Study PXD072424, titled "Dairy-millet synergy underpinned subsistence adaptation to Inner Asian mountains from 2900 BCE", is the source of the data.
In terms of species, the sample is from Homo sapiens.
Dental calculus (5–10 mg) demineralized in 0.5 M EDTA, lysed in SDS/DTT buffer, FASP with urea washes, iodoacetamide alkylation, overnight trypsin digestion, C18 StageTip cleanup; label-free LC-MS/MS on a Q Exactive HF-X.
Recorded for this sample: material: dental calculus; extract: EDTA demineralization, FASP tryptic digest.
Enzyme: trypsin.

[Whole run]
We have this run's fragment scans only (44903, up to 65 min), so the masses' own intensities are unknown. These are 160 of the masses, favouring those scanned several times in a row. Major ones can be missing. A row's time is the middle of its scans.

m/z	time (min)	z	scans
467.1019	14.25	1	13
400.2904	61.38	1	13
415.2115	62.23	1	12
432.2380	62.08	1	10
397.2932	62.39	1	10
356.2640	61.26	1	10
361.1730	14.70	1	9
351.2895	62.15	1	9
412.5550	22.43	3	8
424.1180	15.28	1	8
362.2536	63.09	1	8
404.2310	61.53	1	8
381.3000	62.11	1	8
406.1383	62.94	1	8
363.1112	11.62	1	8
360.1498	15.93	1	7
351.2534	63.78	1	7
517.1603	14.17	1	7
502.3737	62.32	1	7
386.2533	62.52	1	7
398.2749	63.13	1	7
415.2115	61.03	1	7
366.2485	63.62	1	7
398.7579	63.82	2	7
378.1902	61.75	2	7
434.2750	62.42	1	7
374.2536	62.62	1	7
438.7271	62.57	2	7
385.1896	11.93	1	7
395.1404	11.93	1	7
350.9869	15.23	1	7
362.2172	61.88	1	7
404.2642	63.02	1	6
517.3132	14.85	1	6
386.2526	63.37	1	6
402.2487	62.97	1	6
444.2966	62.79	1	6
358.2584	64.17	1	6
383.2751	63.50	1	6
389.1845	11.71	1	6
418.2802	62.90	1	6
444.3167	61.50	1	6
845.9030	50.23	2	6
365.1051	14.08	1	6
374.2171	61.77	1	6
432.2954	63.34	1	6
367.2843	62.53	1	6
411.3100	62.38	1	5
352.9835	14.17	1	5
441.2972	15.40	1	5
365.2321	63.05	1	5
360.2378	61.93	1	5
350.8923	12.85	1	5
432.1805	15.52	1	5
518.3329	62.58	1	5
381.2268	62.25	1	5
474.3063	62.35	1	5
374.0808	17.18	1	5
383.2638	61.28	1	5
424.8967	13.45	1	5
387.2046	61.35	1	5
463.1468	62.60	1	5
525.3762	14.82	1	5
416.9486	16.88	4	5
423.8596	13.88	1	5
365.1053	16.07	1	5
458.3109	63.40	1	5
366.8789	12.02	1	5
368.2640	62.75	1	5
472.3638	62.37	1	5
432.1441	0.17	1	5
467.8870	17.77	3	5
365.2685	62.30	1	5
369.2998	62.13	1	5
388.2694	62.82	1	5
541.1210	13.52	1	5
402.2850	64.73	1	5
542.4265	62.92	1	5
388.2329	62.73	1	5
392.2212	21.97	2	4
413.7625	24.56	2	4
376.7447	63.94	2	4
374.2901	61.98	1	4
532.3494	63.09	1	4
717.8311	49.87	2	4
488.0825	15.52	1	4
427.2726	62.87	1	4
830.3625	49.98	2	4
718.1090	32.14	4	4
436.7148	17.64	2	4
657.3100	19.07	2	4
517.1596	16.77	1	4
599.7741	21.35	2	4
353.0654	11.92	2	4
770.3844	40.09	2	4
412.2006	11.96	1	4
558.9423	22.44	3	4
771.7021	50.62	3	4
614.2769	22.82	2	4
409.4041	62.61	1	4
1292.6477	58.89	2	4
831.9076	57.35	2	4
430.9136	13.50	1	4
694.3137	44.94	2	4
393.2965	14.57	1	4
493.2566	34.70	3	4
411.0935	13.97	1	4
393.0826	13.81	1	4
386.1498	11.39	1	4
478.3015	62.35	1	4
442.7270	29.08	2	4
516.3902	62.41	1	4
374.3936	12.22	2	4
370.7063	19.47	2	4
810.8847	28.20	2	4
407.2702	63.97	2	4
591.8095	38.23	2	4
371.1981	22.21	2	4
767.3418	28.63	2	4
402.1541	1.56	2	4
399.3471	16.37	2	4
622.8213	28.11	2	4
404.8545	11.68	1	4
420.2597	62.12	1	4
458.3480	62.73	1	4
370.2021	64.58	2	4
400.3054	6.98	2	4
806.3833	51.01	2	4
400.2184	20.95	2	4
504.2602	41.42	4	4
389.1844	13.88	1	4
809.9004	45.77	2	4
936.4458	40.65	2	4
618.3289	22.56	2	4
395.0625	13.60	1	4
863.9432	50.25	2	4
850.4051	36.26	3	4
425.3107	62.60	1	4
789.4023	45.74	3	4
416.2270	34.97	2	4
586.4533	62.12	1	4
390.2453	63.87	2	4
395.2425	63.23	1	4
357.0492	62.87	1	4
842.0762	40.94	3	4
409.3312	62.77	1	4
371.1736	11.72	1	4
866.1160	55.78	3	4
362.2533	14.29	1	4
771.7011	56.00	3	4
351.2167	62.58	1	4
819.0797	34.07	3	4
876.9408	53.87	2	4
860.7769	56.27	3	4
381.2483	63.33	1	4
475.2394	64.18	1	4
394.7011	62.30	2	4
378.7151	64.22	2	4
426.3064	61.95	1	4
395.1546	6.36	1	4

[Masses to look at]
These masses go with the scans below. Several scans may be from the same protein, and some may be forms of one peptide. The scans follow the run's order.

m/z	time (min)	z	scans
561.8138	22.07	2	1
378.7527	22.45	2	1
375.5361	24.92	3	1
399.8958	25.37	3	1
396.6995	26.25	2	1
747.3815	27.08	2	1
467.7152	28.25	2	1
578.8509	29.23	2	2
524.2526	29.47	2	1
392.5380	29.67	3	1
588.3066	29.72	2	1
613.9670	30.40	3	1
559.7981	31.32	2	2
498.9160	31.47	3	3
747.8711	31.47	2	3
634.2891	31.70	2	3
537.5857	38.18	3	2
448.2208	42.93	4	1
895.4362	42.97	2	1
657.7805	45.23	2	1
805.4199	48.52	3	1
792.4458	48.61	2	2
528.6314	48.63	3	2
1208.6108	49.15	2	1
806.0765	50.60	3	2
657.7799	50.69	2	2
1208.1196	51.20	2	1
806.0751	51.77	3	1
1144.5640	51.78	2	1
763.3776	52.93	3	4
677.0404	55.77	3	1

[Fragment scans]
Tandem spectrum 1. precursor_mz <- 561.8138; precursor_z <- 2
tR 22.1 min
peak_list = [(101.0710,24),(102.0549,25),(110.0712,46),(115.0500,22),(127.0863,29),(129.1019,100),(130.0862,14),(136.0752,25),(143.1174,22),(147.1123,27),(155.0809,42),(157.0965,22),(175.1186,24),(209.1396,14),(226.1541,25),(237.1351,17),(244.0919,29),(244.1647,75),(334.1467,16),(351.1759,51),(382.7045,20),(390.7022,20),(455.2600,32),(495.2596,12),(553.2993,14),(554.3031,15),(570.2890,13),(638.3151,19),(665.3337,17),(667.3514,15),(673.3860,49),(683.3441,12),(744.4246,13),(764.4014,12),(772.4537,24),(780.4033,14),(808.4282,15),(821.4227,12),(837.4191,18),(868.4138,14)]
Fragment annotation:
m/z 147.1123: y1 +K
m/z 244.1647: y2 +P
m/z 673.3860: y6
m/z 772.4537: y7 +V
m/z 455.2600: y8^2 +H
m/z 351.1759: b3 +VNH
m/z 129.1019: y1-H2O
m/z 130.0862: y1-NH3
m/z 226.1541: y2-H2O
m/z 334.1467: b3-NH3
m/z 553.2993: precursor-NH3^2
m/z 101.0710: imm(Q)
m/z 110.0712: imm(H)
Proposed peptides:
1. VNHVTLSQPK | 90%

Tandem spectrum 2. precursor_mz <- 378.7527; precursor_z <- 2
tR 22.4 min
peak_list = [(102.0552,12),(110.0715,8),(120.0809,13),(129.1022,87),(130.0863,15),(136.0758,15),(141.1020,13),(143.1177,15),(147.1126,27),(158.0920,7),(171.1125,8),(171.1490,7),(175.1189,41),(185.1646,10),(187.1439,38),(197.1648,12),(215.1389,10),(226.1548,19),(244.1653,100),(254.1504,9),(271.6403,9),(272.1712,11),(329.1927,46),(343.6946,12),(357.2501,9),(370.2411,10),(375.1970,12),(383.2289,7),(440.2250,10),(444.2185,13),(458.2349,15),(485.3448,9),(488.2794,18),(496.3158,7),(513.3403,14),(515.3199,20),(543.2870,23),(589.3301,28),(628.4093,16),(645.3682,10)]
Fragment annotation:
m/z 147.1126: y1 +K
m/z 244.1653: y2 +P
m/z 357.2501: y3 +I
m/z 515.3199: y5 +TG
m/z 628.4093: y6 +L
m/z 513.3403: b5
m/z 129.1022: y1-H2O
m/z 130.0863: y1-NH3
m/z 226.1548: y2-H2O
m/z 383.2289: b4-NH3
m/z 496.3158: b5-NH3
m/z 485.3448: a5
m/z 370.2411: precursor-NH3^2
Proposed peptides:
1. KLTGIPK | 99%

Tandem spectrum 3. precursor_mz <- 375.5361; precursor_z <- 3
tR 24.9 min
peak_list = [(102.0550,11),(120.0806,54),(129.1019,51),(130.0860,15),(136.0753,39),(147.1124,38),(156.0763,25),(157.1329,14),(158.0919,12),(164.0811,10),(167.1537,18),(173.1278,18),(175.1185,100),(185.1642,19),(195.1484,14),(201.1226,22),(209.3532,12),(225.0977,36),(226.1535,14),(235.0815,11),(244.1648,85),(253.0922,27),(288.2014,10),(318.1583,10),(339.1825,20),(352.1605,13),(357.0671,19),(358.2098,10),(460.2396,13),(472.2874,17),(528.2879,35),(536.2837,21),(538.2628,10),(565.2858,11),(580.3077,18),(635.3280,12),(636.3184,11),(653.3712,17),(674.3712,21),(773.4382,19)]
Fragment annotation:
m/z 147.1124: y1 +K
m/z 244.1648: y2 +P
m/z 460.2396: y4 +SQ(deam)
m/z 674.3712: y6 +TL
m/z 773.4382: y7 +V
m/z 352.1605: b3 +VN(deam)H
m/z 129.1019: y1-H2O
m/z 130.0860: y1-NH3
m/z 226.1535: y2-H2O
Proposed peptides:
1. VN(deam)HVTLSQ(deam)PK | 95%

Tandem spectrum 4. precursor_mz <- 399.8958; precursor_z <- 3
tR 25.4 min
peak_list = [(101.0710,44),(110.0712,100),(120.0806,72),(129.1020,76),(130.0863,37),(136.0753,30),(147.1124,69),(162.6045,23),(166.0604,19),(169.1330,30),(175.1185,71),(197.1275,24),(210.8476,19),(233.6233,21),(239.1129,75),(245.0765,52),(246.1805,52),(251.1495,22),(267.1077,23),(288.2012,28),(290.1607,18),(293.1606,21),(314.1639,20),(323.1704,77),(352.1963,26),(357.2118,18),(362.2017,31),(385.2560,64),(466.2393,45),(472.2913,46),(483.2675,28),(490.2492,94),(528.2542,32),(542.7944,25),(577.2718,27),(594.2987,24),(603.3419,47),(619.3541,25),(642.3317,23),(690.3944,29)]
Fragment annotation:
m/z 175.1185: y1 +R
m/z 288.2012: y2 +L
m/z 385.2560: y3 +P
m/z 472.2913: y4 +S
m/z 619.3541: y5 +F
m/z 690.3944: y6 +A
m/z 542.7944: y9^2 +HEK
m/z 362.2017: y9^3
m/z 251.1495: b2 +IH
m/z 290.1607: b5^2 +EKA
m/z 352.1963: a3
m/z 466.2393: int. HEKA
m/z 110.0712: imm(H)
m/z 120.0806: imm(F)
Proposed peptides:
1. IHEKAFSPLR | 99%

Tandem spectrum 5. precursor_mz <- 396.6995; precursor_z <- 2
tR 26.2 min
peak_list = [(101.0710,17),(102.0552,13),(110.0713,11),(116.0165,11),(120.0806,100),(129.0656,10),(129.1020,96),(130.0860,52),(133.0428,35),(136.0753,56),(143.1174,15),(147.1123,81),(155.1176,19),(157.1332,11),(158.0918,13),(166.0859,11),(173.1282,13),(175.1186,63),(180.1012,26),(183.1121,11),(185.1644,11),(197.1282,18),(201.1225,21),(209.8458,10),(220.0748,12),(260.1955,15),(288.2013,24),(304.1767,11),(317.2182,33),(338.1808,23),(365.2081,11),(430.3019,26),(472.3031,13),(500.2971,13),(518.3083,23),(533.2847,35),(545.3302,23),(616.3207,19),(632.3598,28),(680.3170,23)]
Fragment annotation:
m/z 147.1123: y1 +K
m/z 260.1955: y2 +L
m/z 317.2182: y3 +G
m/z 430.3019: y4 +L
m/z 545.3302: y5 +D
m/z 632.3598: y6 +S
m/z 129.1020: y1-H2O
m/z 130.0860: y1-NH3
m/z 133.0428: a1
m/z 220.0748: a2
Proposed peptides:
1. C(cam)SDLGLK | 99%

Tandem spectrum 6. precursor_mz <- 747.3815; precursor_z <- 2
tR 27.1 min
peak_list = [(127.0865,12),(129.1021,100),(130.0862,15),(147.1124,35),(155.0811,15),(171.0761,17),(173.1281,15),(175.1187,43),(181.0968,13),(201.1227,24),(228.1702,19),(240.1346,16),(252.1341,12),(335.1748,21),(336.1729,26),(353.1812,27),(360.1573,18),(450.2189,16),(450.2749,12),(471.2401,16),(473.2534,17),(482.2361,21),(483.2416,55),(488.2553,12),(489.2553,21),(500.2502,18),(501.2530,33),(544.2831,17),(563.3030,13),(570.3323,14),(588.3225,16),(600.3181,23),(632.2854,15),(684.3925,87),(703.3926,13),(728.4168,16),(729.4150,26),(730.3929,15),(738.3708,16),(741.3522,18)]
Fragment annotation:
m/z 147.1124: y1 +K
m/z 450.2749: y4 +GVF
m/z 228.1702: b2 +VK
m/z 129.1021: y1-H2O
m/z 130.0862: y1-NH3
m/z 738.3708: precursor-H2O^2
Proposed peptides:
1. VKIEDSEENGVFK | 90%

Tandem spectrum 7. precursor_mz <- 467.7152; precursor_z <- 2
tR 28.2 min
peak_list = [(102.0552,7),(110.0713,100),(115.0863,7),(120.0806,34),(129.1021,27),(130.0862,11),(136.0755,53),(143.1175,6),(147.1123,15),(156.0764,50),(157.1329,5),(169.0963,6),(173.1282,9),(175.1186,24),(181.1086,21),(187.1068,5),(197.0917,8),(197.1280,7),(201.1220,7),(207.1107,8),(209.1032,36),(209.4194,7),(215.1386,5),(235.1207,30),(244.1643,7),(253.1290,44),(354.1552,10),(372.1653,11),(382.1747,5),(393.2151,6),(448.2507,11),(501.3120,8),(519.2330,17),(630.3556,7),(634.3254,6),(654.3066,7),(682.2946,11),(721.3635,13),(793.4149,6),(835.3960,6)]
Fragment annotation:
m/z 156.0764: y1 +H
m/z 253.1290: y2 +P
m/z 209.1032: b2 +HA
m/z 372.1653: b3 +Y
m/z 519.2330: b4 +F
m/z 682.2946: b5 +Y
m/z 354.1552: b3-H2O
m/z 181.1086: a2
m/z 382.1747: int. AYF
m/z 110.0713: imm(H)
m/z 120.0806: imm(F)
m/z 136.0755: imm(Y)
Proposed peptides:
1. HAYFYPH | 95%

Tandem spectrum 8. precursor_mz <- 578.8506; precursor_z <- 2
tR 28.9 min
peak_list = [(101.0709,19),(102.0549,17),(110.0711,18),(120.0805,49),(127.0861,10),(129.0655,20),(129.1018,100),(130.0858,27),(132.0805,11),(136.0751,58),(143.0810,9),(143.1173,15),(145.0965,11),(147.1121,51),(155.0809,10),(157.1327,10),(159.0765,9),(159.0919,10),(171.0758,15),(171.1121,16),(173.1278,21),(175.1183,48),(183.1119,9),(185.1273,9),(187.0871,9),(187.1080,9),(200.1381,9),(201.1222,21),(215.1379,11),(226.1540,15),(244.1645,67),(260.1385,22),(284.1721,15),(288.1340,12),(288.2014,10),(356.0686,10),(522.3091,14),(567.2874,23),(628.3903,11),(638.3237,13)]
Fragment annotation:
m/z 147.1121: y1 +K
m/z 244.1645: y2 +P
m/z 522.3091: y10^2
m/z 201.1222: b2 +IS
m/z 129.1018: y1-H2O
m/z 130.0858: y1-NH3
m/z 226.1540: y2-H2O
m/z 183.1119: b2-H2O
m/z 173.1278: a2
m/z 102.0549: imm(E)
Proposed peptides:
1. ISEAKLTGIPK | 90%

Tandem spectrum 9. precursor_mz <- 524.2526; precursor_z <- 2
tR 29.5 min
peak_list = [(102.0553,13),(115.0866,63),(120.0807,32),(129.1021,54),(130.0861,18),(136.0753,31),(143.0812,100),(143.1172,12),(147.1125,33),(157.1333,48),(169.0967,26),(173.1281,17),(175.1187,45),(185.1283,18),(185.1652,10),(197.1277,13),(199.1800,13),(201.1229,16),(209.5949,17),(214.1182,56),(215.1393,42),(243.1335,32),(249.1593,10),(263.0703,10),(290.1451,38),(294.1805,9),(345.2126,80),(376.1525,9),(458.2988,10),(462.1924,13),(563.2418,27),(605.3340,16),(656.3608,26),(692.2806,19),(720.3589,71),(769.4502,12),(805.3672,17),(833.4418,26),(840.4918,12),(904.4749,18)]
Fragment annotation:
m/z 175.1187: y1 +R
m/z 290.1451: y2 +N(deam)
m/z 462.1924: y4 +GD
m/z 563.2418: y5 +T
m/z 692.2806: y6 +E
m/z 805.3672: y7 +L
m/z 243.1335: b2 +EL
m/z 102.0553: a1
m/z 215.1393: a2
Proposed peptides:
1. ELLETGDN(deam)R | 99%

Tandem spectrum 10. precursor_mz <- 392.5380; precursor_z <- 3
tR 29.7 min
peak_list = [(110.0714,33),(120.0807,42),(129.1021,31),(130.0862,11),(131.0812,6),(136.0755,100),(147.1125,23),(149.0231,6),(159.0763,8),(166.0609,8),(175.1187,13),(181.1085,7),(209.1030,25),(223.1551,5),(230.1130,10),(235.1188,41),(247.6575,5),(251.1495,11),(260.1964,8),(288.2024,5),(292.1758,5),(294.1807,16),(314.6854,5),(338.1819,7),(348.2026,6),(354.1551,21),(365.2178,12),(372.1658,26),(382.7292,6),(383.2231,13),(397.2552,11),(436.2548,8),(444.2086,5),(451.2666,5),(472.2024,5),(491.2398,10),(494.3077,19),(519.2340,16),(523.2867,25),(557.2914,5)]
Against scan 7, this peptide measures about 241.18 Da heavier. The peaks in common include scan 7's b2, b3 and b4. Shifted by that mass: that scan's y1 to 397.2552 (y3 here), y2 to 494.3077 (y4 here).
Fragment annotation:
m/z 147.1125: y1 +K
m/z 260.1964: y2 +L
m/z 397.2552: y3 +H
m/z 494.3077: y4 +P
m/z 247.6575: y4^2
m/z 209.1030: b2 +HA
m/z 372.1658: b3 +Y
m/z 519.2340: b4 +F
m/z 129.1021: y1-H2O
m/z 130.0862: y1-NH3
m/z 354.1551: b3-H2O
m/z 181.1085: a2
m/z 491.2398: a4
m/z 223.1551: int. HL-CO
m/z 235.1188: int. PH
m/z 251.1495: int. HL
m/z 348.2026: int. PHL
m/z 110.0714: imm(H)
m/z 120.0807: imm(F)
m/z 136.0755: imm(Y)
Proposed peptides:
1. HAYFYPHLK | 99%

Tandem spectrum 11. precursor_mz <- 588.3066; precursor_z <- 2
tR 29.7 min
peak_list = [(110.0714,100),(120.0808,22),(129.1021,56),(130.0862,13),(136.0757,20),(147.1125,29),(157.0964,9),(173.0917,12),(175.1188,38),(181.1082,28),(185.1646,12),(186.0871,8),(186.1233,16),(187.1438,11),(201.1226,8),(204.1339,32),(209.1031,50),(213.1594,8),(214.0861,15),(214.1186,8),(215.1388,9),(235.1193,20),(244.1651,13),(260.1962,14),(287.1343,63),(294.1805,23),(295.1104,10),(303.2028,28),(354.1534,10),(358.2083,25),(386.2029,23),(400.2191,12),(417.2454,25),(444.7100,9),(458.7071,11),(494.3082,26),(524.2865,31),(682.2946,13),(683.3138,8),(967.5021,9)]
Same neutral mass as scan 10, in a different charge state and at about the same time. Recurring here: scan 10's b2, y1, y2 and y4.
Fragment annotation:
m/z 147.1125: y1 +K
m/z 260.1962: y2 +L
m/z 494.3082: y4 +PH
m/z 967.5021: y7 +YFY
m/z 209.1031: b2 +HA
m/z 682.2946: b5 +YFY
m/z 458.7071: b7^2 +PH
m/z 129.1021: y1-H2O
m/z 130.0862: y1-NH3
m/z 354.1534: b3-H2O
m/z 181.1082: a2
m/z 110.0714: imm(H)
m/z 120.0808: imm(F)
m/z 136.0757: imm(Y)
Proposed peptides:
1. HAYFYPHLK | 98%

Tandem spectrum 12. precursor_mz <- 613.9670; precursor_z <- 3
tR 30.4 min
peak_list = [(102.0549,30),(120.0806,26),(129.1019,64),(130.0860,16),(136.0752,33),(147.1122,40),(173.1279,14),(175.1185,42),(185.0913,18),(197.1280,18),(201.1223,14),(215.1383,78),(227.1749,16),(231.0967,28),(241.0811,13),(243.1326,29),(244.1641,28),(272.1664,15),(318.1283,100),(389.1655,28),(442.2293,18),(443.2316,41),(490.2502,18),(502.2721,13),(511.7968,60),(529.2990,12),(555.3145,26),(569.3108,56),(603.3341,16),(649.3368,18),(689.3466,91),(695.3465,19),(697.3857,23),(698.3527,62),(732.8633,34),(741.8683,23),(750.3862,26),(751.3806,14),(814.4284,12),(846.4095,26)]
Fragment annotation:
m/z 175.1185: y1 +R
m/z 511.7968: y8^2
m/z 569.3108: y9^2 +N(deam)
m/z 698.3527: y11^2 +EE
m/z 741.8683: y12^2 +S
m/z 243.1326: b2 +IE
m/z 689.3466: y11-H2O^2
m/z 732.8633: y12-H2O^2
m/z 215.1383: a2
m/z 102.0549: imm(E)
m/z 120.0806: imm(F)
m/z 136.0752: imm(Y)
Proposed peptides:
1. IEDSEEN(deam)GVFKYRPR | 98%

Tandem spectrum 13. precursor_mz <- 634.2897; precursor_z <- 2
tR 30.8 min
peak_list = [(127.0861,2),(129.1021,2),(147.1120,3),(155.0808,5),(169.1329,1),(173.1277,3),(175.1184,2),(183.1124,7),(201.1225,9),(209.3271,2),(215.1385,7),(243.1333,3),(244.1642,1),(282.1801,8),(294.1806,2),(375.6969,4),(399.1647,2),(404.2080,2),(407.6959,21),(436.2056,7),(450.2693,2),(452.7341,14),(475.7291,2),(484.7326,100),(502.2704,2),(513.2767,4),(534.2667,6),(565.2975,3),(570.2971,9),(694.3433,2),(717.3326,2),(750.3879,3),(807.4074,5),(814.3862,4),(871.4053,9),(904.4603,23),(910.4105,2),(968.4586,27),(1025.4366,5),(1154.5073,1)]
Fragment annotation:
m/z 147.1120: y1 +K
m/z 294.1806: y2 +F
m/z 450.2693: y4 +GV
m/z 565.2975: y5 +N(deam)
m/z 694.3433: y6 +E
m/z 910.4105: y8 +SE
m/z 1025.4366: y9 +D
m/z 243.1333: b2 +IE
m/z 129.1021: y1-H2O
m/z 215.1385: a2
Proposed peptides:
1. IEDSEEN(deam)GVFK | 90%

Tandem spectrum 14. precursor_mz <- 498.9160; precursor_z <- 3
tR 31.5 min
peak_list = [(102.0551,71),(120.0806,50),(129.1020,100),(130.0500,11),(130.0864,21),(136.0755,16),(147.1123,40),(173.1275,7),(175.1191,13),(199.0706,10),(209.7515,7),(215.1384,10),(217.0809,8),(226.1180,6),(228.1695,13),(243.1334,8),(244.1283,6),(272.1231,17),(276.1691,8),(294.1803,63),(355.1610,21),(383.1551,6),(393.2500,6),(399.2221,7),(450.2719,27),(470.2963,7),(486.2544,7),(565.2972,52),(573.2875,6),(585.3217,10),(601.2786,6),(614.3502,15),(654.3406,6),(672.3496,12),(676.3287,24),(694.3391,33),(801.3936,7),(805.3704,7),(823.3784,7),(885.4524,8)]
Against scan 6, the neutral mass is about 0.98 Da heavier. Recurring here: scan 6's b2, y1 and y4.
Fragment annotation:
m/z 147.1123: y1 +K
m/z 294.1803: y2 +F
m/z 393.2500: y3 +V
m/z 450.2719: y4 +G
m/z 565.2972: y5 +N(deam)
m/z 694.3391: y6 +E
m/z 823.3784: y7 +E
m/z 228.1695: b2 +VK
m/z 470.2963: b4 +IE
m/z 585.3217: b5 +D
m/z 672.3496: b6 +S
m/z 801.3936: b7 +E
m/z 601.2786: b11^2
m/z 129.1020: y1-H2O
m/z 130.0864: y1-NH3
m/z 276.1691: y2-H2O
m/z 676.3287: y6-H2O
m/z 805.3704: y7-H2O
m/z 654.3406: b6-H2O
m/z 199.0706: int. SE-H2O
m/z 215.1384: int. IE-CO
m/z 217.0809: int. SE
m/z 243.1334: int. IE
m/z 272.1231: int. N(deam)GV
m/z 486.2544: int. KIED
m/z 102.0551: imm(E)
m/z 120.0806: imm(F)
Proposed peptides:
1. VKIEDSEEN(deam)GVFK | 99%

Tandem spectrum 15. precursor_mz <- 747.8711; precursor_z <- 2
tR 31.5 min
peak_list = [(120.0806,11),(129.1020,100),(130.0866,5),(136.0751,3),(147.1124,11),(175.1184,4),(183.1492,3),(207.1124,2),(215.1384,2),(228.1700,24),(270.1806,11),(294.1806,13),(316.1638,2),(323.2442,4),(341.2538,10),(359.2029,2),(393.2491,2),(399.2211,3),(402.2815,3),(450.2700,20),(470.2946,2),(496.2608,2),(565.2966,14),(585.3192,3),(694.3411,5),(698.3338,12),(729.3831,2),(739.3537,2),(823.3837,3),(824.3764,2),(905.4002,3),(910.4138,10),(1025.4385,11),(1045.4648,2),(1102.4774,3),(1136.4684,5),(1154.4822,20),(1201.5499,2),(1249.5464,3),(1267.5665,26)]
Same neutral mass as scan 14, at another charge and at about the same time. Recurring here: that scan's b5, y1, y2, y3, y4, y5, y6 and y7.
Fragment annotation:
m/z 147.1124: y1 +K
m/z 294.1806: y2 +F
m/z 393.2491: y3 +V
m/z 450.2700: y4 +G
m/z 565.2966: y5 +N(deam)
m/z 694.3411: y6 +E
m/z 823.3837: y7 +E
m/z 910.4138: y8 +S
m/z 1025.4385: y9 +D
m/z 1154.4822: y10 +E
m/z 1267.5665: y11 +I
m/z 698.3338: y12^2 +K
m/z 228.1700: b2 +VK
m/z 341.2538: b3 +I
m/z 470.2946: b4 +E
m/z 585.3192: b5 +D
m/z 1045.4648: b9
m/z 1102.4774: b10 +G
m/z 1201.5499: b11 +V
m/z 129.1020: y1-H2O
m/z 130.0866: y1-NH3
m/z 1136.4684: y10-H2O
m/z 1249.5464: y11-H2O
m/z 323.2442: b3-H2O
m/z 739.3537: precursor-NH3^2
m/z 120.0806: imm(F)
Proposed peptides:
1. VKIEDSEEN(deam)GVFK | 99%

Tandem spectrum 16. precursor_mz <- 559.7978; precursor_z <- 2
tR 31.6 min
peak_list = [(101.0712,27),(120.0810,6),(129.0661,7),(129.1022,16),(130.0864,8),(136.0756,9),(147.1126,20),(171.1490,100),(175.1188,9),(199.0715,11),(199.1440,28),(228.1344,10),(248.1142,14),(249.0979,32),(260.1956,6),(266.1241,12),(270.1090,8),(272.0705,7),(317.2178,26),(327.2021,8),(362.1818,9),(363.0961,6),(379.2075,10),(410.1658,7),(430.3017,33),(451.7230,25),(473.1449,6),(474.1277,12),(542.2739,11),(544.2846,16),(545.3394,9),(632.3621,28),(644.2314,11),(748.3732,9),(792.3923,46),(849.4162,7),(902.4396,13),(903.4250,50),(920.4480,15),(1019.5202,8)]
Against scan 5, this peptide measures about 326.20 Da heavier. Recurring here: that scan's y1, y2, y3, y4 and y6.
Fragment annotation:
m/z 147.1126: y1 +K
m/z 260.1956: y2 +L
m/z 317.2178: y3 +G
m/z 430.3017: y4 +L
m/z 632.3621: y6 +SD
m/z 792.3923: y7 +C(cam)
m/z 920.4480: y8 +Q
m/z 1019.5202: y9 +V
m/z 199.1440: b2 +VV
m/z 327.2021: b3 +Q
m/z 129.1022: y1-H2O
m/z 130.0864: y1-NH3
m/z 902.4396: y8-H2O
m/z 903.4250: y8-NH3
m/z 451.7230: y8-H2O^2
m/z 171.1490: a2
m/z 228.1344: int. VQ
m/z 363.0961: int. C(cam)SD
m/z 101.0712: imm(Q)
Proposed peptides:
1. VVQC(cam)SDLGLK | 99%

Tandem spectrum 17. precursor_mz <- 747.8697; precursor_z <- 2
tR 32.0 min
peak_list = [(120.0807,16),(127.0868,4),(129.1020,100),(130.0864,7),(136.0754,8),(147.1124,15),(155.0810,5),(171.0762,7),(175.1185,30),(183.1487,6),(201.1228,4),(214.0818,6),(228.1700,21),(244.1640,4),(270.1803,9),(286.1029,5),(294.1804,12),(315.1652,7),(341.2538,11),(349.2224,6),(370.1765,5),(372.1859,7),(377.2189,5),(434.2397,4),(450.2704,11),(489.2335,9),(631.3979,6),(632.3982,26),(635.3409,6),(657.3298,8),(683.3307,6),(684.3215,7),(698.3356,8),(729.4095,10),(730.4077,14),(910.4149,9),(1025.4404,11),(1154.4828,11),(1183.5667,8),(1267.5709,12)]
The same neutral mass as scan 14, in a different charge state. Recurring here: scan 14's b2, y1, y2 and y4.
Fragment annotation:
m/z 147.1124: y1 +K
m/z 294.1804: y2 +F
m/z 450.2704: y4 +GV
m/z 910.4149: y8
m/z 1025.4404: y9 +D
m/z 1154.4828: y10 +E
m/z 1267.5709: y11 +I
m/z 698.3356: y12^2 +K
m/z 228.1700: b2 +VK
m/z 341.2538: b3 +I
m/z 129.1020: y1-H2O
m/z 130.0864: y1-NH3
m/z 120.0807: imm(F)
Proposed peptides:
1. VKIEDSEEN(deam)GVFK | 95%

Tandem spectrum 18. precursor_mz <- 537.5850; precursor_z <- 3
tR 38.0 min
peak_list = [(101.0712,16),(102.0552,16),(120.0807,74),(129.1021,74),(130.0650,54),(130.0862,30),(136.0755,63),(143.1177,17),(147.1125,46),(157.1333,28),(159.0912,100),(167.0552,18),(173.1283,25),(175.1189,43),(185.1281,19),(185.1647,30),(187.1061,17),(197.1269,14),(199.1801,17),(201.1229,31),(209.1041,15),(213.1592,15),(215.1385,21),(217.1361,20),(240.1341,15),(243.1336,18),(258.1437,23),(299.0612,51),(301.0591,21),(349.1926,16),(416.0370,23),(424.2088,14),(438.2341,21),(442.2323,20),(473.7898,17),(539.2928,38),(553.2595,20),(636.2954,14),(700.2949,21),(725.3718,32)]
Fragment annotation:
m/z 147.1125: y1 +K
m/z 438.2341: y3 +YQ
m/z 553.2595: y4 +D
m/z 700.2949: y5 +M(ox)
m/z 539.2928: b5
m/z 725.3718: b6 +W
m/z 130.0862: y1-NH3
m/z 258.1437: y2-NH3
m/z 636.2954: y5-CH4SO
m/z 129.1021: a2
m/z 101.0712: imm(Q)
m/z 102.0552: imm(E)
m/z 136.0755: imm(Y)
m/z 159.0912: imm(W)
Proposed peptides:
1. VGRPEWWM(ox)DYQK | 99%

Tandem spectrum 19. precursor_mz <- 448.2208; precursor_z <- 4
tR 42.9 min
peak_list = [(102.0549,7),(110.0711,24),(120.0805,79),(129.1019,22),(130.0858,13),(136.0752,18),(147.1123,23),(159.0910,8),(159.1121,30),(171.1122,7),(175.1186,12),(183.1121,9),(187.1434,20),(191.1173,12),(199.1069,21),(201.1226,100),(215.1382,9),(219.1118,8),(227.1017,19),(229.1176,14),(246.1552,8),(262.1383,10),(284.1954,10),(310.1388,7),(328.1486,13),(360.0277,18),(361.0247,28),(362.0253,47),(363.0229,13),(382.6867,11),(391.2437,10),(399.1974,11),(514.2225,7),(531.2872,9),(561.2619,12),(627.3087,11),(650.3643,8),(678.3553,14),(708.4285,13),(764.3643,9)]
Fragment annotation:
m/z 147.1123: y1 +K
m/z 262.1383: y2 +N(deam)
m/z 399.1974: y3 +H
m/z 514.2225: y4 +D
m/z 627.3087: y5 +L
m/z 764.3643: y6 +H
m/z 382.6867: y6^2
m/z 561.2619: y9^2 +N(deam)EL
m/z 229.1176: b2 +DL
m/z 129.1019: y1-H2O
m/z 130.0858: y1-NH3
m/z 201.1226: a2
m/z 310.1388: int. PET-H2O
m/z 328.1486: int. PET
m/z 102.0549: imm(E)
m/z 110.0711: imm(H)
Proposed peptides:
1. DLPETLN(deam)ELHLDHN(deam)K | 95%

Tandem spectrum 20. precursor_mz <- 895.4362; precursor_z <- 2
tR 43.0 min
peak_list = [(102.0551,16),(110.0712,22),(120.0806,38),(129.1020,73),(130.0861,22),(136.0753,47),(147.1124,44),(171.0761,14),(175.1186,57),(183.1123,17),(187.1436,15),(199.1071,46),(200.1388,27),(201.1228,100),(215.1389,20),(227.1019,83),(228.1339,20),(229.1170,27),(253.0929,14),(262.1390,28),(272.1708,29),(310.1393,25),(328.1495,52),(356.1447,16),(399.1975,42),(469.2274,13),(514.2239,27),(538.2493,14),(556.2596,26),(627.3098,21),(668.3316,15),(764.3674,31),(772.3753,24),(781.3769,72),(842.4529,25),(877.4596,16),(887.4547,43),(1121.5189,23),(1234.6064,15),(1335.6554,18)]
The same neutral mass as scan 19, in a different charge state and at about the same time. The peaks in common include scan 19's b2, y1, y2, y3, y4, y5 and y6.
Fragment annotation:
m/z 147.1124: y1 +K
m/z 262.1390: y2 +N(deam)
m/z 399.1975: y3 +H
m/z 514.2239: y4 +D
m/z 627.3098: y5 +L
m/z 764.3674: y6 +H
m/z 1121.5189: y9 +N(deam)EL
m/z 1234.6064: y10 +L
m/z 1335.6554: y11 +T
m/z 668.3316: y11^2
m/z 781.3769: y13^2 +PE
m/z 229.1170: b2 +DL
m/z 556.2596: b5 +PET
m/z 129.1020: y1-H2O
m/z 130.0861: y1-NH3
m/z 772.3753: y13-H2O^2
m/z 538.2493: b5-H2O
m/z 201.1228: a2
m/z 187.1436: int. TL-CO
m/z 199.1071: int. PE-CO
m/z 215.1389: int. TL
m/z 227.1019: int. PE
m/z 253.0929: int. DH
m/z 310.1393: int. PET-H2O
m/z 328.1495: int. PET
m/z 102.0551: imm(E)
m/z 110.0712: imm(H)
Proposed peptides:
1. DLPETLN(deam)ELHLDHN(deam)K | 95%

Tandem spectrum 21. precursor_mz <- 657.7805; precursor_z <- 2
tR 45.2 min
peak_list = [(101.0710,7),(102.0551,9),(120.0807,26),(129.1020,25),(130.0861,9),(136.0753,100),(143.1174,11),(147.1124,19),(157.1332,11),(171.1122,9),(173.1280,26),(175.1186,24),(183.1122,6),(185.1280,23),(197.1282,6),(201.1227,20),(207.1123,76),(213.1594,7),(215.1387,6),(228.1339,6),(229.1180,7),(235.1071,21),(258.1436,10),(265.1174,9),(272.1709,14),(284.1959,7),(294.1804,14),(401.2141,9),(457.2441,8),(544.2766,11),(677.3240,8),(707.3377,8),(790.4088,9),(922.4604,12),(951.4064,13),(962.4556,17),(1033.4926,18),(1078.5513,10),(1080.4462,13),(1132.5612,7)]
Fragment annotation:
m/z 147.1124: y1 +K
m/z 294.1804: y2 +F
m/z 457.2441: y3 +Y
m/z 544.2766: y4 +S
m/z 707.3377: y5 +Y
m/z 951.4064: y7 +DE
m/z 1080.4462: y8 +E
m/z 235.1071: b2 +AY
m/z 129.1020: y1-H2O
m/z 130.0861: y1-NH3
m/z 207.1123: a2
m/z 102.0551: imm(E)
m/z 120.0807: imm(F)
m/z 136.0753: imm(Y)
Proposed peptides:
1. AYEDEYSYFK | 99%

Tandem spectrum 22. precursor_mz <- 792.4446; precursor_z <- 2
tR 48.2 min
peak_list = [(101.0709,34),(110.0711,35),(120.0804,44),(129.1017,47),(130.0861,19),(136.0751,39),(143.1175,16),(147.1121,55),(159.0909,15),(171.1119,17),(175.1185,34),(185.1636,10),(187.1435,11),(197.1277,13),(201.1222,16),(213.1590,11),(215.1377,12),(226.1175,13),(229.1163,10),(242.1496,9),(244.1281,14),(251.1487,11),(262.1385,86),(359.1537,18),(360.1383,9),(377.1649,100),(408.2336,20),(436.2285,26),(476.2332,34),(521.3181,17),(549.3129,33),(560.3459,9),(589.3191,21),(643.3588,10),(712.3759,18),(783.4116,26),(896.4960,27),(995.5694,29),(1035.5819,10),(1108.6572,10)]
Fragment annotation:
m/z 147.1121: y1 +K
m/z 262.1385: y2 +N(deam)
m/z 377.1649: y3 +N(deam)
m/z 476.2332: y4 +V
m/z 589.3191: y5 +L
m/z 643.3588: y11^2
m/z 171.1119: b2 +GL
m/z 436.2285: b4 +QH
m/z 549.3129: b5 +L
m/z 712.3759: b6 +Y
m/z 783.4116: b7 +A
m/z 896.4960: b8 +L
m/z 995.5694: b9 +V
m/z 1108.6572: b10 +L
m/z 129.1017: y1-H2O
m/z 130.0861: y1-NH3
m/z 244.1281: y2-H2O
m/z 359.1537: y3-H2O
m/z 360.1383: y3-NH3
m/z 143.1175: a2
m/z 408.2336: a4
m/z 521.3181: a5
m/z 185.1636: int. LV-CO
m/z 213.1590: int. LV
m/z 242.1496: int. LQ
m/z 251.1487: int. HL
m/z 101.0709: imm(Q)
m/z 110.0711: imm(H)
m/z 136.0751: imm(Y)
Proposed peptides:
1. GLQHLYALVLVN(deam)N(deam)K | 99%

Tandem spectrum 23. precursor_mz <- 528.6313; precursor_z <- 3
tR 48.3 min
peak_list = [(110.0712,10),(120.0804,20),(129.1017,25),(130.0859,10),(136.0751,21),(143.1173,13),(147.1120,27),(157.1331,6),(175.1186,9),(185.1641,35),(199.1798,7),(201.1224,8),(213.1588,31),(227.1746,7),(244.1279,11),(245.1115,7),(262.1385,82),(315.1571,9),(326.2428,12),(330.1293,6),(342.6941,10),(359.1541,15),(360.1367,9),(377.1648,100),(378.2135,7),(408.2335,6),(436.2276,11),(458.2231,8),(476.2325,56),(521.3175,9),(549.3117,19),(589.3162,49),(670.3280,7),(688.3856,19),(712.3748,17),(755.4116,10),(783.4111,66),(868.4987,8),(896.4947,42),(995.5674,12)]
The same neutral mass as scan 22, at another charge and at about the same time. The peaks in common include that scan's b7, b8, b9, y1, y2, y3, y4 and y5.
Fragment annotation:
m/z 147.1120: y1 +K
m/z 262.1385: y2 +N(deam)
m/z 377.1648: y3 +N(deam)
m/z 476.2325: y4 +V
m/z 589.3162: y5 +L
m/z 688.3856: y6 +V
m/z 436.2276: b4
m/z 549.3117: b5 +L
m/z 712.3748: b6 +Y
m/z 783.4111: b7 +A
m/z 896.4947: b8 +L
m/z 995.5674: b9 +V
m/z 129.1017: y1-H2O
m/z 130.0859: y1-NH3
m/z 244.1279: y2-H2O
m/z 245.1115: y2-NH3
m/z 359.1541: y3-H2O
m/z 360.1367: y3-NH3
m/z 458.2231: y4-H2O
m/z 755.4116: y13-NH3^2
m/z 143.1173: a2
m/z 408.2335: a4
m/z 521.3175: a5
m/z 868.4987: a8
m/z 185.1641: int. LV-CO
m/z 213.1588: int. LV
m/z 326.2428: int. LVL
m/z 330.1293: int. VN(deam)N(deam)
m/z 110.0712: imm(H)
m/z 136.0751: imm(Y)
Proposed peptides:
1. GLQHLYALVLVN(deam)N(deam)K | 99%

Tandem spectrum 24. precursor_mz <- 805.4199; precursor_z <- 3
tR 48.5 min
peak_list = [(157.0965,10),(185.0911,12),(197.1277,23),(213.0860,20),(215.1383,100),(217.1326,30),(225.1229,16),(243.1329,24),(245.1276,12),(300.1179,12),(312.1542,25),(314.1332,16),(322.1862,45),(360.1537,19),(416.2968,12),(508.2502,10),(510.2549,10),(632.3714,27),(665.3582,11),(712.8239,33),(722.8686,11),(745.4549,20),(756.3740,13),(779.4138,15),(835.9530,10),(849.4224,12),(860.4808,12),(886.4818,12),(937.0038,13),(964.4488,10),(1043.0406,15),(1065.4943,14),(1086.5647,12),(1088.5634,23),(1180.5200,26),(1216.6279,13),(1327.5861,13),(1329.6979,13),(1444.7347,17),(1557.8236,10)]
Fragment annotation:
m/z 416.2968: y3 +LRK
m/z 632.3714: y5 +SE
m/z 745.4549: y6 +I
m/z 860.4808: y7 +D
m/z 1088.5634: y9 +NN
m/z 1216.6279: y10 +Q
m/z 1329.6979: y11 +L
m/z 665.3582: y11^2
m/z 1444.7347: y12 +D
m/z 722.8686: y12^2
m/z 1557.8236: y13 +L
m/z 779.4138: y13^2
m/z 835.9530: y14^2 +L
m/z 886.4818: y15^2 +T
m/z 937.0038: y16^2 +T
m/z 1043.0406: y18^2 +PD
m/z 1086.5647: y19^2 +S
m/z 243.1329: b2 +EI
m/z 225.1229: b2-H2O
m/z 312.1542: b3-H2O
m/z 215.1383: a2
m/z 157.0965: int. SP-CO
m/z 185.0911: int. SP
m/z 213.0860: int. PD
m/z 300.1179: int. SPD
m/z 314.1332: int. PDT
Proposed peptides:
1. EISPDTTLLDLQNNDISELRK | 99%

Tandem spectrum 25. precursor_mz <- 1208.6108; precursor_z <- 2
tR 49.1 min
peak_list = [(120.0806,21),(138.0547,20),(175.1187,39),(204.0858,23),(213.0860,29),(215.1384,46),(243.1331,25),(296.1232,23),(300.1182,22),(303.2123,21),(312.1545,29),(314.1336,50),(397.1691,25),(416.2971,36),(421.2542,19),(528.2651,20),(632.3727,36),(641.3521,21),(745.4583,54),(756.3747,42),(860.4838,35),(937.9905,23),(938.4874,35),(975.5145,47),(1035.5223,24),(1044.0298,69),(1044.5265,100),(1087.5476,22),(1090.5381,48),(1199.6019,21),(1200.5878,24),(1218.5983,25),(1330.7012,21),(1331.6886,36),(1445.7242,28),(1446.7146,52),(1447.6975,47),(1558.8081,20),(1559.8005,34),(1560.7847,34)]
Compared with scan 24, the neutral mass is about 1.97 Da heavier. Recurring here: that scan's b2, y3, y5, y6 and y7. Moved by the same mass: scan 24's y9 to 1090.5381, y10 to 1218.5983, y11 to 1331.6886, y12 to 1446.7146, y13 to 1559.8005.
Fragment annotation:
m/z 303.2123: y2 +RK
m/z 416.2971: y3 +L
m/z 632.3727: y5 +SE
m/z 745.4583: y6 +I
m/z 860.4838: y7 +D
m/z 975.5145: y8 +N(deam)
m/z 1090.5381: y9 +N(deam)
m/z 1218.5983: y10 +Q
m/z 1331.6886: y11 +L
m/z 1446.7146: y12 +D
m/z 1559.8005: y13 +L
m/z 937.9905: y16^2 +TTL
m/z 1044.0298: y18^2 +PD
m/z 1087.5476: y19^2 +S
m/z 243.1331: b2 +EI
m/z 1200.5878: y10-H2O
m/z 1035.5223: y18-NH3^2
m/z 312.1545: b3-H2O
m/z 215.1384: a2
m/z 1199.6019: precursor-H2O^2
m/z 213.0860: int. PD
m/z 296.1232: int. PDT-H2O
m/z 300.1182: int. SPD
m/z 314.1336: int. PDT
m/z 528.2651: int. PDTTL
m/z 641.3521: int. PDTTLL
m/z 938.4874: y16^2 M+1
m/z 1044.5265: y18^2 M+1
Proposed peptides:
1. EISPDTTLLDLQN(deam)N(deam)DISELRK | 99%

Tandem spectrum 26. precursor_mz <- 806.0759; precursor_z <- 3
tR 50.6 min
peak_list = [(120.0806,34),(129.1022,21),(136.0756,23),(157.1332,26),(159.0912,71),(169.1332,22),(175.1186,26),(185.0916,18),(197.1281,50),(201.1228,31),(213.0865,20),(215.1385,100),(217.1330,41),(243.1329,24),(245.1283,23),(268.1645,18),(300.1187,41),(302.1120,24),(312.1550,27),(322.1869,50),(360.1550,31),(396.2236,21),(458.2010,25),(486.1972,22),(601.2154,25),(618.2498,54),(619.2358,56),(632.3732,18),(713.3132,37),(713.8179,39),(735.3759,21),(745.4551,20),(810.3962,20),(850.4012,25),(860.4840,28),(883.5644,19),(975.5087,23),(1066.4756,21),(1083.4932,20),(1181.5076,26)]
The same neutral mass as scan 25, in a different charge state. Recurring here: scan 25's b2, y5, y6, y7 and y8.
Fragment annotation:
m/z 632.3732: y5
m/z 745.4551: y6 +I
m/z 860.4840: y7 +D
m/z 975.5087: y8 +N(deam)
m/z 243.1329: b2 +EI
m/z 129.1022: y1-H2O
m/z 312.1550: b3-H2O
m/z 215.1385: a2
Proposed peptides:
1. EISPDTTLLDLQN(deam)N(deam)DISELRK | 50%
2. EISPDTTLLDLQ(deam)NN(deam)DISELRK | 25%
These differ only in where the modification sits.

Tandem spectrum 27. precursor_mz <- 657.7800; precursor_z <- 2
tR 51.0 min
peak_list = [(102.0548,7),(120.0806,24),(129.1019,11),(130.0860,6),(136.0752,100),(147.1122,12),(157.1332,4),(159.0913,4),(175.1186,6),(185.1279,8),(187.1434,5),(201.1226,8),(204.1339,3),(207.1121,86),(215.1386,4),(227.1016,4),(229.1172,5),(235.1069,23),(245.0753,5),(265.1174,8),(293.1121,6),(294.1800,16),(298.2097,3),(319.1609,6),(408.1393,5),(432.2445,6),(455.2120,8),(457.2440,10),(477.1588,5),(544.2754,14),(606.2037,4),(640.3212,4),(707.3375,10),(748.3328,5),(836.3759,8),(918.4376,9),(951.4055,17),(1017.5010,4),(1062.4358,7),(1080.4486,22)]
Same precursor as scan 21, but 6 min later. The peaks in common include scan 21's b2, y1, y2, y3, y4, y5, y7 and y8.
Fragment annotation:
m/z 147.1122: y1 +K
m/z 294.1800: y2 +F
m/z 457.2440: y3 +Y
m/z 544.2754: y4 +S
m/z 707.3375: y5 +Y
m/z 836.3759: y6 +E
m/z 951.4055: y7 +D
m/z 1080.4486: y8 +E
m/z 235.1069: b2 +AY
m/z 129.1019: y1-H2O
m/z 130.0860: y1-NH3
m/z 1062.4358: y8-H2O
m/z 207.1121: a2
m/z 245.0753: int. ED
m/z 265.1174: int. YE-CO
m/z 293.1121: int. YE
m/z 408.1393: int. YED
m/z 102.0548: imm(E)
m/z 120.0806: imm(F)
m/z 136.0752: imm(Y)
Proposed peptides:
1. AYEDEYSYFK | 99%

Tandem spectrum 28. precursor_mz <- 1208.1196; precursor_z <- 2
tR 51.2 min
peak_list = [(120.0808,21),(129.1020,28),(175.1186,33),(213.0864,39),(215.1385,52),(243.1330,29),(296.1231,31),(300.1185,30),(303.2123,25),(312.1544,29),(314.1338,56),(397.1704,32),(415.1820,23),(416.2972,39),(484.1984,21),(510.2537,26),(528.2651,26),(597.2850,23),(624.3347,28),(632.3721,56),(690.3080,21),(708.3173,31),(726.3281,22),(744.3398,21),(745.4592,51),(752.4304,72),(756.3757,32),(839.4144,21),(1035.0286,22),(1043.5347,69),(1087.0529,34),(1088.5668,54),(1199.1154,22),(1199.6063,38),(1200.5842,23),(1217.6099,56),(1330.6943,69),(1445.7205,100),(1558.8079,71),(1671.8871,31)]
Against scan 25, this peptide measures about 0.98 Da lighter. The peaks in common include that scan's b2, y2, y3, y5 and y6. Shifted by that mass, divided by the ion's charge: that scan's y10 to 1217.6099, y11 to 1330.6943, y12 to 1445.7205, y13 to 1558.8079, y18^2 to 1043.5347.
Fragment annotation:
m/z 303.2123: y2 +RK
m/z 416.2972: y3 +L
m/z 632.3721: y5 +SE
m/z 745.4592: y6 +I
m/z 1088.5668: y9 +NND
m/z 1217.6099: y10 +Q(deam)
m/z 1330.6943: y11 +L
m/z 1445.7205: y12 +D
m/z 1558.8079: y13 +L
m/z 1671.8871: y14 +L
m/z 1043.5347: y18^2
m/z 1087.0529: y19^2 +S
m/z 243.1330: b2 +EI
m/z 744.3398: b7
m/z 129.1020: y1-H2O
m/z 1200.5842: y10-NH3
m/z 1035.0286: y18-NH3^2
m/z 312.1544: b3-H2O
m/z 726.3281: b7-H2O
m/z 839.4144: b8-H2O
m/z 215.1385: a2
m/z 1199.1154: precursor-H2O^2
m/z 1199.6063: precursor-NH3^2
m/z 213.0864: int. PD
m/z 296.1231: int. PDT-H2O
m/z 300.1185: int. SPD
m/z 314.1338: int. PDT
m/z 415.1820: int. PDTT
m/z 528.2651: int. PDTTL
Proposed peptides:
1. EISPDTTLLDLQ(deam)NNDISELRK | 98%

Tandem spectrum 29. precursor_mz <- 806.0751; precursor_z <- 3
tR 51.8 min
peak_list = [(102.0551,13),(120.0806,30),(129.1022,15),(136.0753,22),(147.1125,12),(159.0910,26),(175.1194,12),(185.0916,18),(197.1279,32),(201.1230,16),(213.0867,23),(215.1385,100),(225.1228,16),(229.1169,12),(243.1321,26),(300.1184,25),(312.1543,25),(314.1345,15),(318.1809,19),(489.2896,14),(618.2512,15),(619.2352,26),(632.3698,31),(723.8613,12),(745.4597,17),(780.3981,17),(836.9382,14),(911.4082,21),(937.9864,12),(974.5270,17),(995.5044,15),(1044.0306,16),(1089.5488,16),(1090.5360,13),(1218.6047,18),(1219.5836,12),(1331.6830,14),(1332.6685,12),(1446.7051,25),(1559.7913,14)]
Same neutral mass as scan 25, at another charge, but 3 min later. A modification may sit on another residue here, which would move the fragments between the two sites. Shared peaks include scan 25's y5, y6, y10, y11, y12, y13, y16^2 and y18^2.
Fragment annotation:
m/z 147.1125: y1 +K
m/z 632.3698: y5
m/z 745.4597: y6 +I
m/z 974.5270: y8 +ND
m/z 1089.5488: y9 +N(deam)
m/z 1218.6047: y10 +Q(deam)
m/z 1331.6830: y11 +L
m/z 1446.7051: y12 +D
m/z 723.8613: y12^2
m/z 1559.7913: y13 +L
m/z 780.3981: y13^2
m/z 836.9382: y14^2 +L
m/z 937.9864: y16^2 +TT
m/z 995.5044: y17^2 +D
m/z 1044.0306: y18^2 +P
m/z 243.1321: b2 +EI
m/z 129.1022: y1-H2O
m/z 225.1228: b2-H2O
m/z 312.1543: b3-H2O
m/z 102.0551: a1
m/z 215.1385: a2
m/z 185.0916: int. SP
m/z 201.1230: int. IS
m/z 213.0867: int. PD
m/z 229.1169: int. LD
m/z 300.1184: int. SPD
m/z 314.1345: int. PDT
Proposed peptides:
1. EISPDTTLLDLQ(deam)N(deam)NDISELRK | 95%

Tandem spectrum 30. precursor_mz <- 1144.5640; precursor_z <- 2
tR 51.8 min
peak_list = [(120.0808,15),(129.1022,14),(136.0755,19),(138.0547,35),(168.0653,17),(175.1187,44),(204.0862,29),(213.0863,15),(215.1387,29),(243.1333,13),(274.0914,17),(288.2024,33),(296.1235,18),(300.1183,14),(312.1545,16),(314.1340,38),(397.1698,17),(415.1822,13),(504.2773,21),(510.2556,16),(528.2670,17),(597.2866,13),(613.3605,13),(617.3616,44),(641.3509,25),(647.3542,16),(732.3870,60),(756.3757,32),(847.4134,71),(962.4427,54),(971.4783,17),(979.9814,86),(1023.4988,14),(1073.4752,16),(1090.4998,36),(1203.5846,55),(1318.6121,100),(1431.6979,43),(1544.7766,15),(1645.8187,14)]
Compared with scan 28, this peptide measures about 127.11 Da lighter. Shared peaks include scan 28's b2. Shifted by that mass: that scan's y10 to 1090.4998 (y9 here), y11 to 1203.5846 (y10 here), y12 to 1318.6121 (y11 here), y13 to 1431.6979 (y12 here), y14 to 1544.7766 (y13 here).
Fragment annotation:
m/z 175.1187: y1 +R
m/z 288.2024: y2 +L
m/z 504.2773: y4 +SE
m/z 617.3616: y5 +I
m/z 732.3870: y6 +D
m/z 847.4134: y7 +N(deam)
m/z 962.4427: y8 +N(deam)
m/z 1090.4998: y9 +Q
m/z 1203.5846: y10 +L
m/z 1318.6121: y11 +D
m/z 1431.6979: y12 +L
m/z 1544.7766: y13 +L
m/z 1645.8187: y14 +T
m/z 979.9814: y17^2 +PDT
m/z 1023.4988: y18^2 +S
m/z 243.1333: b2 +EI
m/z 1073.4752: y9-NH3
m/z 312.1545: b3-H2O
m/z 215.1387: a2
m/z 213.0863: int. PD
m/z 296.1235: int. PDT-H2O
m/z 300.1183: int. SPD
m/z 314.1340: int. PDT
m/z 415.1822: int. PDTT
m/z 528.2670: int. PDTTL
m/z 641.3509: int. PDTTLL
Proposed peptides:
1. EISPDTTLLDLQN(deam)N(deam)DISELR | 99%

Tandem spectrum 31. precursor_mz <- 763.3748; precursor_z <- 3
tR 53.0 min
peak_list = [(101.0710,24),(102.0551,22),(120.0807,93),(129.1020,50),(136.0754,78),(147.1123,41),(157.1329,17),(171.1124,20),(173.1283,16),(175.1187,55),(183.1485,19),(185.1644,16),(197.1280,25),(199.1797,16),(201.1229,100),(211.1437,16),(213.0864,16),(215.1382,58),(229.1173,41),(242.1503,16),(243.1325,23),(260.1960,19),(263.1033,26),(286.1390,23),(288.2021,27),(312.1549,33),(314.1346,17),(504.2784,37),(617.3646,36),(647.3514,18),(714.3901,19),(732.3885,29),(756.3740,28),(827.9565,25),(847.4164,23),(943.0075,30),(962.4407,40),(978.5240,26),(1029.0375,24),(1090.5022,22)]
Same neutral mass as scan 30, at another charge. Shared peaks include scan 30's y1, y2, y4, y5, y6, y7, y8 and y9.
Fragment annotation:
m/z 175.1187: y1 +R
m/z 288.2021: y2 +L
m/z 504.2784: y4 +SE
m/z 617.3646: y5 +I
m/z 732.3885: y6 +D
m/z 847.4164: y7 +N(deam)
m/z 962.4407: y8 +N(deam)
m/z 1090.5022: y9 +Q
m/z 243.1325: b2 +EI
m/z 312.1549: b3-H2O
m/z 102.0551: a1
m/z 215.1382: a2
m/z 314.1346: int. PDT
m/z 101.0710: imm(Q)
Proposed peptides:
1. EISPDTTLLDLQN(deam)N(deam)DISELR | 90%

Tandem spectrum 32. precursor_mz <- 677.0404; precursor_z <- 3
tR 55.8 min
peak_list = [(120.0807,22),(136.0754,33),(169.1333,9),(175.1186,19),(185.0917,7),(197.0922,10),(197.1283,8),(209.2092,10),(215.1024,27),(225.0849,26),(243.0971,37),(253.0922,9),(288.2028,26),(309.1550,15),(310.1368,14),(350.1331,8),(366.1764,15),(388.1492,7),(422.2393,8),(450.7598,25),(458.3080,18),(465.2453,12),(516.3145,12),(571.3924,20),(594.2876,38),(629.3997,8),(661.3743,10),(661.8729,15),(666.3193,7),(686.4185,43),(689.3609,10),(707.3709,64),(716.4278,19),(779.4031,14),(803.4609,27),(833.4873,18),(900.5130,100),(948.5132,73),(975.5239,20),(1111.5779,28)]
Fragment annotation:
m/z 175.1186: y1 +R
m/z 288.2028: y2 +L
m/z 516.3145: y4 +VE
m/z 629.3997: y5 +L
m/z 716.4278: y6 +S
m/z 803.4609: y7 +S
m/z 900.5130: y8 +P
m/z 450.7598: y8^2
m/z 661.3743: y12^2
m/z 253.0922: b2 +N(deam)H
m/z 366.1764: b3 +L
m/z 465.2453: b4 +V
m/z 594.2876: b5 +E
m/z 707.3709: b6 +I
m/z 689.3609: b6-H2O
m/z 1111.5779: b10-NH3
m/z 185.0917: int. PS
m/z 309.1550: int. PPN
m/z 422.2393: int. IPPN
m/z 661.8729: y12^2 M+1
Proposed peptides:
1. N(deam)HLVEIPPNLPSSLVELR via the M+1 peak | 65%
2. N(deam)HLVEIPPN(deam)LPSSLVELR | 25%
The extra dalton could be deamidation or an isotope peak.

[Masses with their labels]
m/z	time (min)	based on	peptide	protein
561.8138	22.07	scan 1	VNHVTLSQPK	B2M
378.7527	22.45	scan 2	KLTGIPK	BGN
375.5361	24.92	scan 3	VN(deam)HVTLSQ(deam)PK	B2M
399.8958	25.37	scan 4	IHEKAFSPLR	BGN
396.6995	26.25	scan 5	C(cam)SDLGLK	BGN
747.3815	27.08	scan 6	VKIEDSEENGVFK	IBSP
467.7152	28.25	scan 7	HAYFYPH	IBSP
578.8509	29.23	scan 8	ISEAKLTGIPK	BGN
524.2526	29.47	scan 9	ELLETGDN(deam)R	PENK
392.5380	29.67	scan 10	HAYFYPHLK	IBSP
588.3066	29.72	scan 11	HAYFYPHLK	IBSP
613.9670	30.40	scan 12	IEDSEEN(deam)GVFKYRPR	IBSP
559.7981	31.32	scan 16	VVQC(cam)SDLGLK	BGN
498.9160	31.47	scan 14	VKIEDSEEN(deam)GVFK	IBSP
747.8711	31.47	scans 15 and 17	VKIEDSEEN(deam)GVFK	IBSP
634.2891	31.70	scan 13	IEDSEEN(deam)GVFK	IBSP
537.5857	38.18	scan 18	VGRPEWWM(ox)DYQK	PENK
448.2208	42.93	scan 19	DLPETLN(deam)ELHLDHN(deam)K	BGN
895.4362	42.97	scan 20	DLPETLN(deam)ELHLDHN(deam)K	BGN
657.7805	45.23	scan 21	AYEDEYSYFK	IBSP
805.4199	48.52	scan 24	EISPDTTLLDLQNNDISELRK	BGN
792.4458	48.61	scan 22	GLQHLYALVLVN(deam)N(deam)K	BGN
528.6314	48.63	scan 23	GLQHLYALVLVN(deam)N(deam)K	BGN
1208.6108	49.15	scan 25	EISPDTTLLDLQN(deam)N(deam)DISELRK	BGN
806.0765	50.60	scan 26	EISPDTTLLDLQN(deam)N(deam)DISELRK (uncertain)	BGN, if the peptide is right
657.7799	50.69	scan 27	AYEDEYSYFK	IBSP
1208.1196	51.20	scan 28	EISPDTTLLDLQ(deam)NNDISELRK	BGN
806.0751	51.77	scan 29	EISPDTTLLDLQ(deam)N(deam)NDISELRK	BGN
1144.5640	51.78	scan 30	EISPDTTLLDLQN(deam)N(deam)DISELR	BGN
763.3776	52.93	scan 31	EISPDTTLLDLQN(deam)N(deam)DISELR	BGN
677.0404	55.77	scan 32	N(deam)HLVEIPPNLPSSLVELR via the M+1 peak (uncertain)	BGN

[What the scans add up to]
- Scans 2, 4, 5, 8, 16, 19, 20, 22, 23, 24, 25, 28, 29, 30, 31 and 32: 10 peptides of Biglycan (BGN, P21810). These scans cover residues 73-82, 87-107, 112-125, 129-138, 148-165 and 215-240 of its 368 residues. Scan 26 may belong here too.
- Scans 6, 7, 10, 11, 12, 13, 14, 15, 17, 21 and 27: 6 peptides of Integrin-binding sialoprotein (IBSP, P21815). These scans cover residues 26-42, 48-56 and 292-301 of its 317 residues.
- Scans 9 and 18: 2 peptides of Proenkephalin-A (PENK, P01210). These scans cover residues 159-167 and 217-228 of its 267 residues.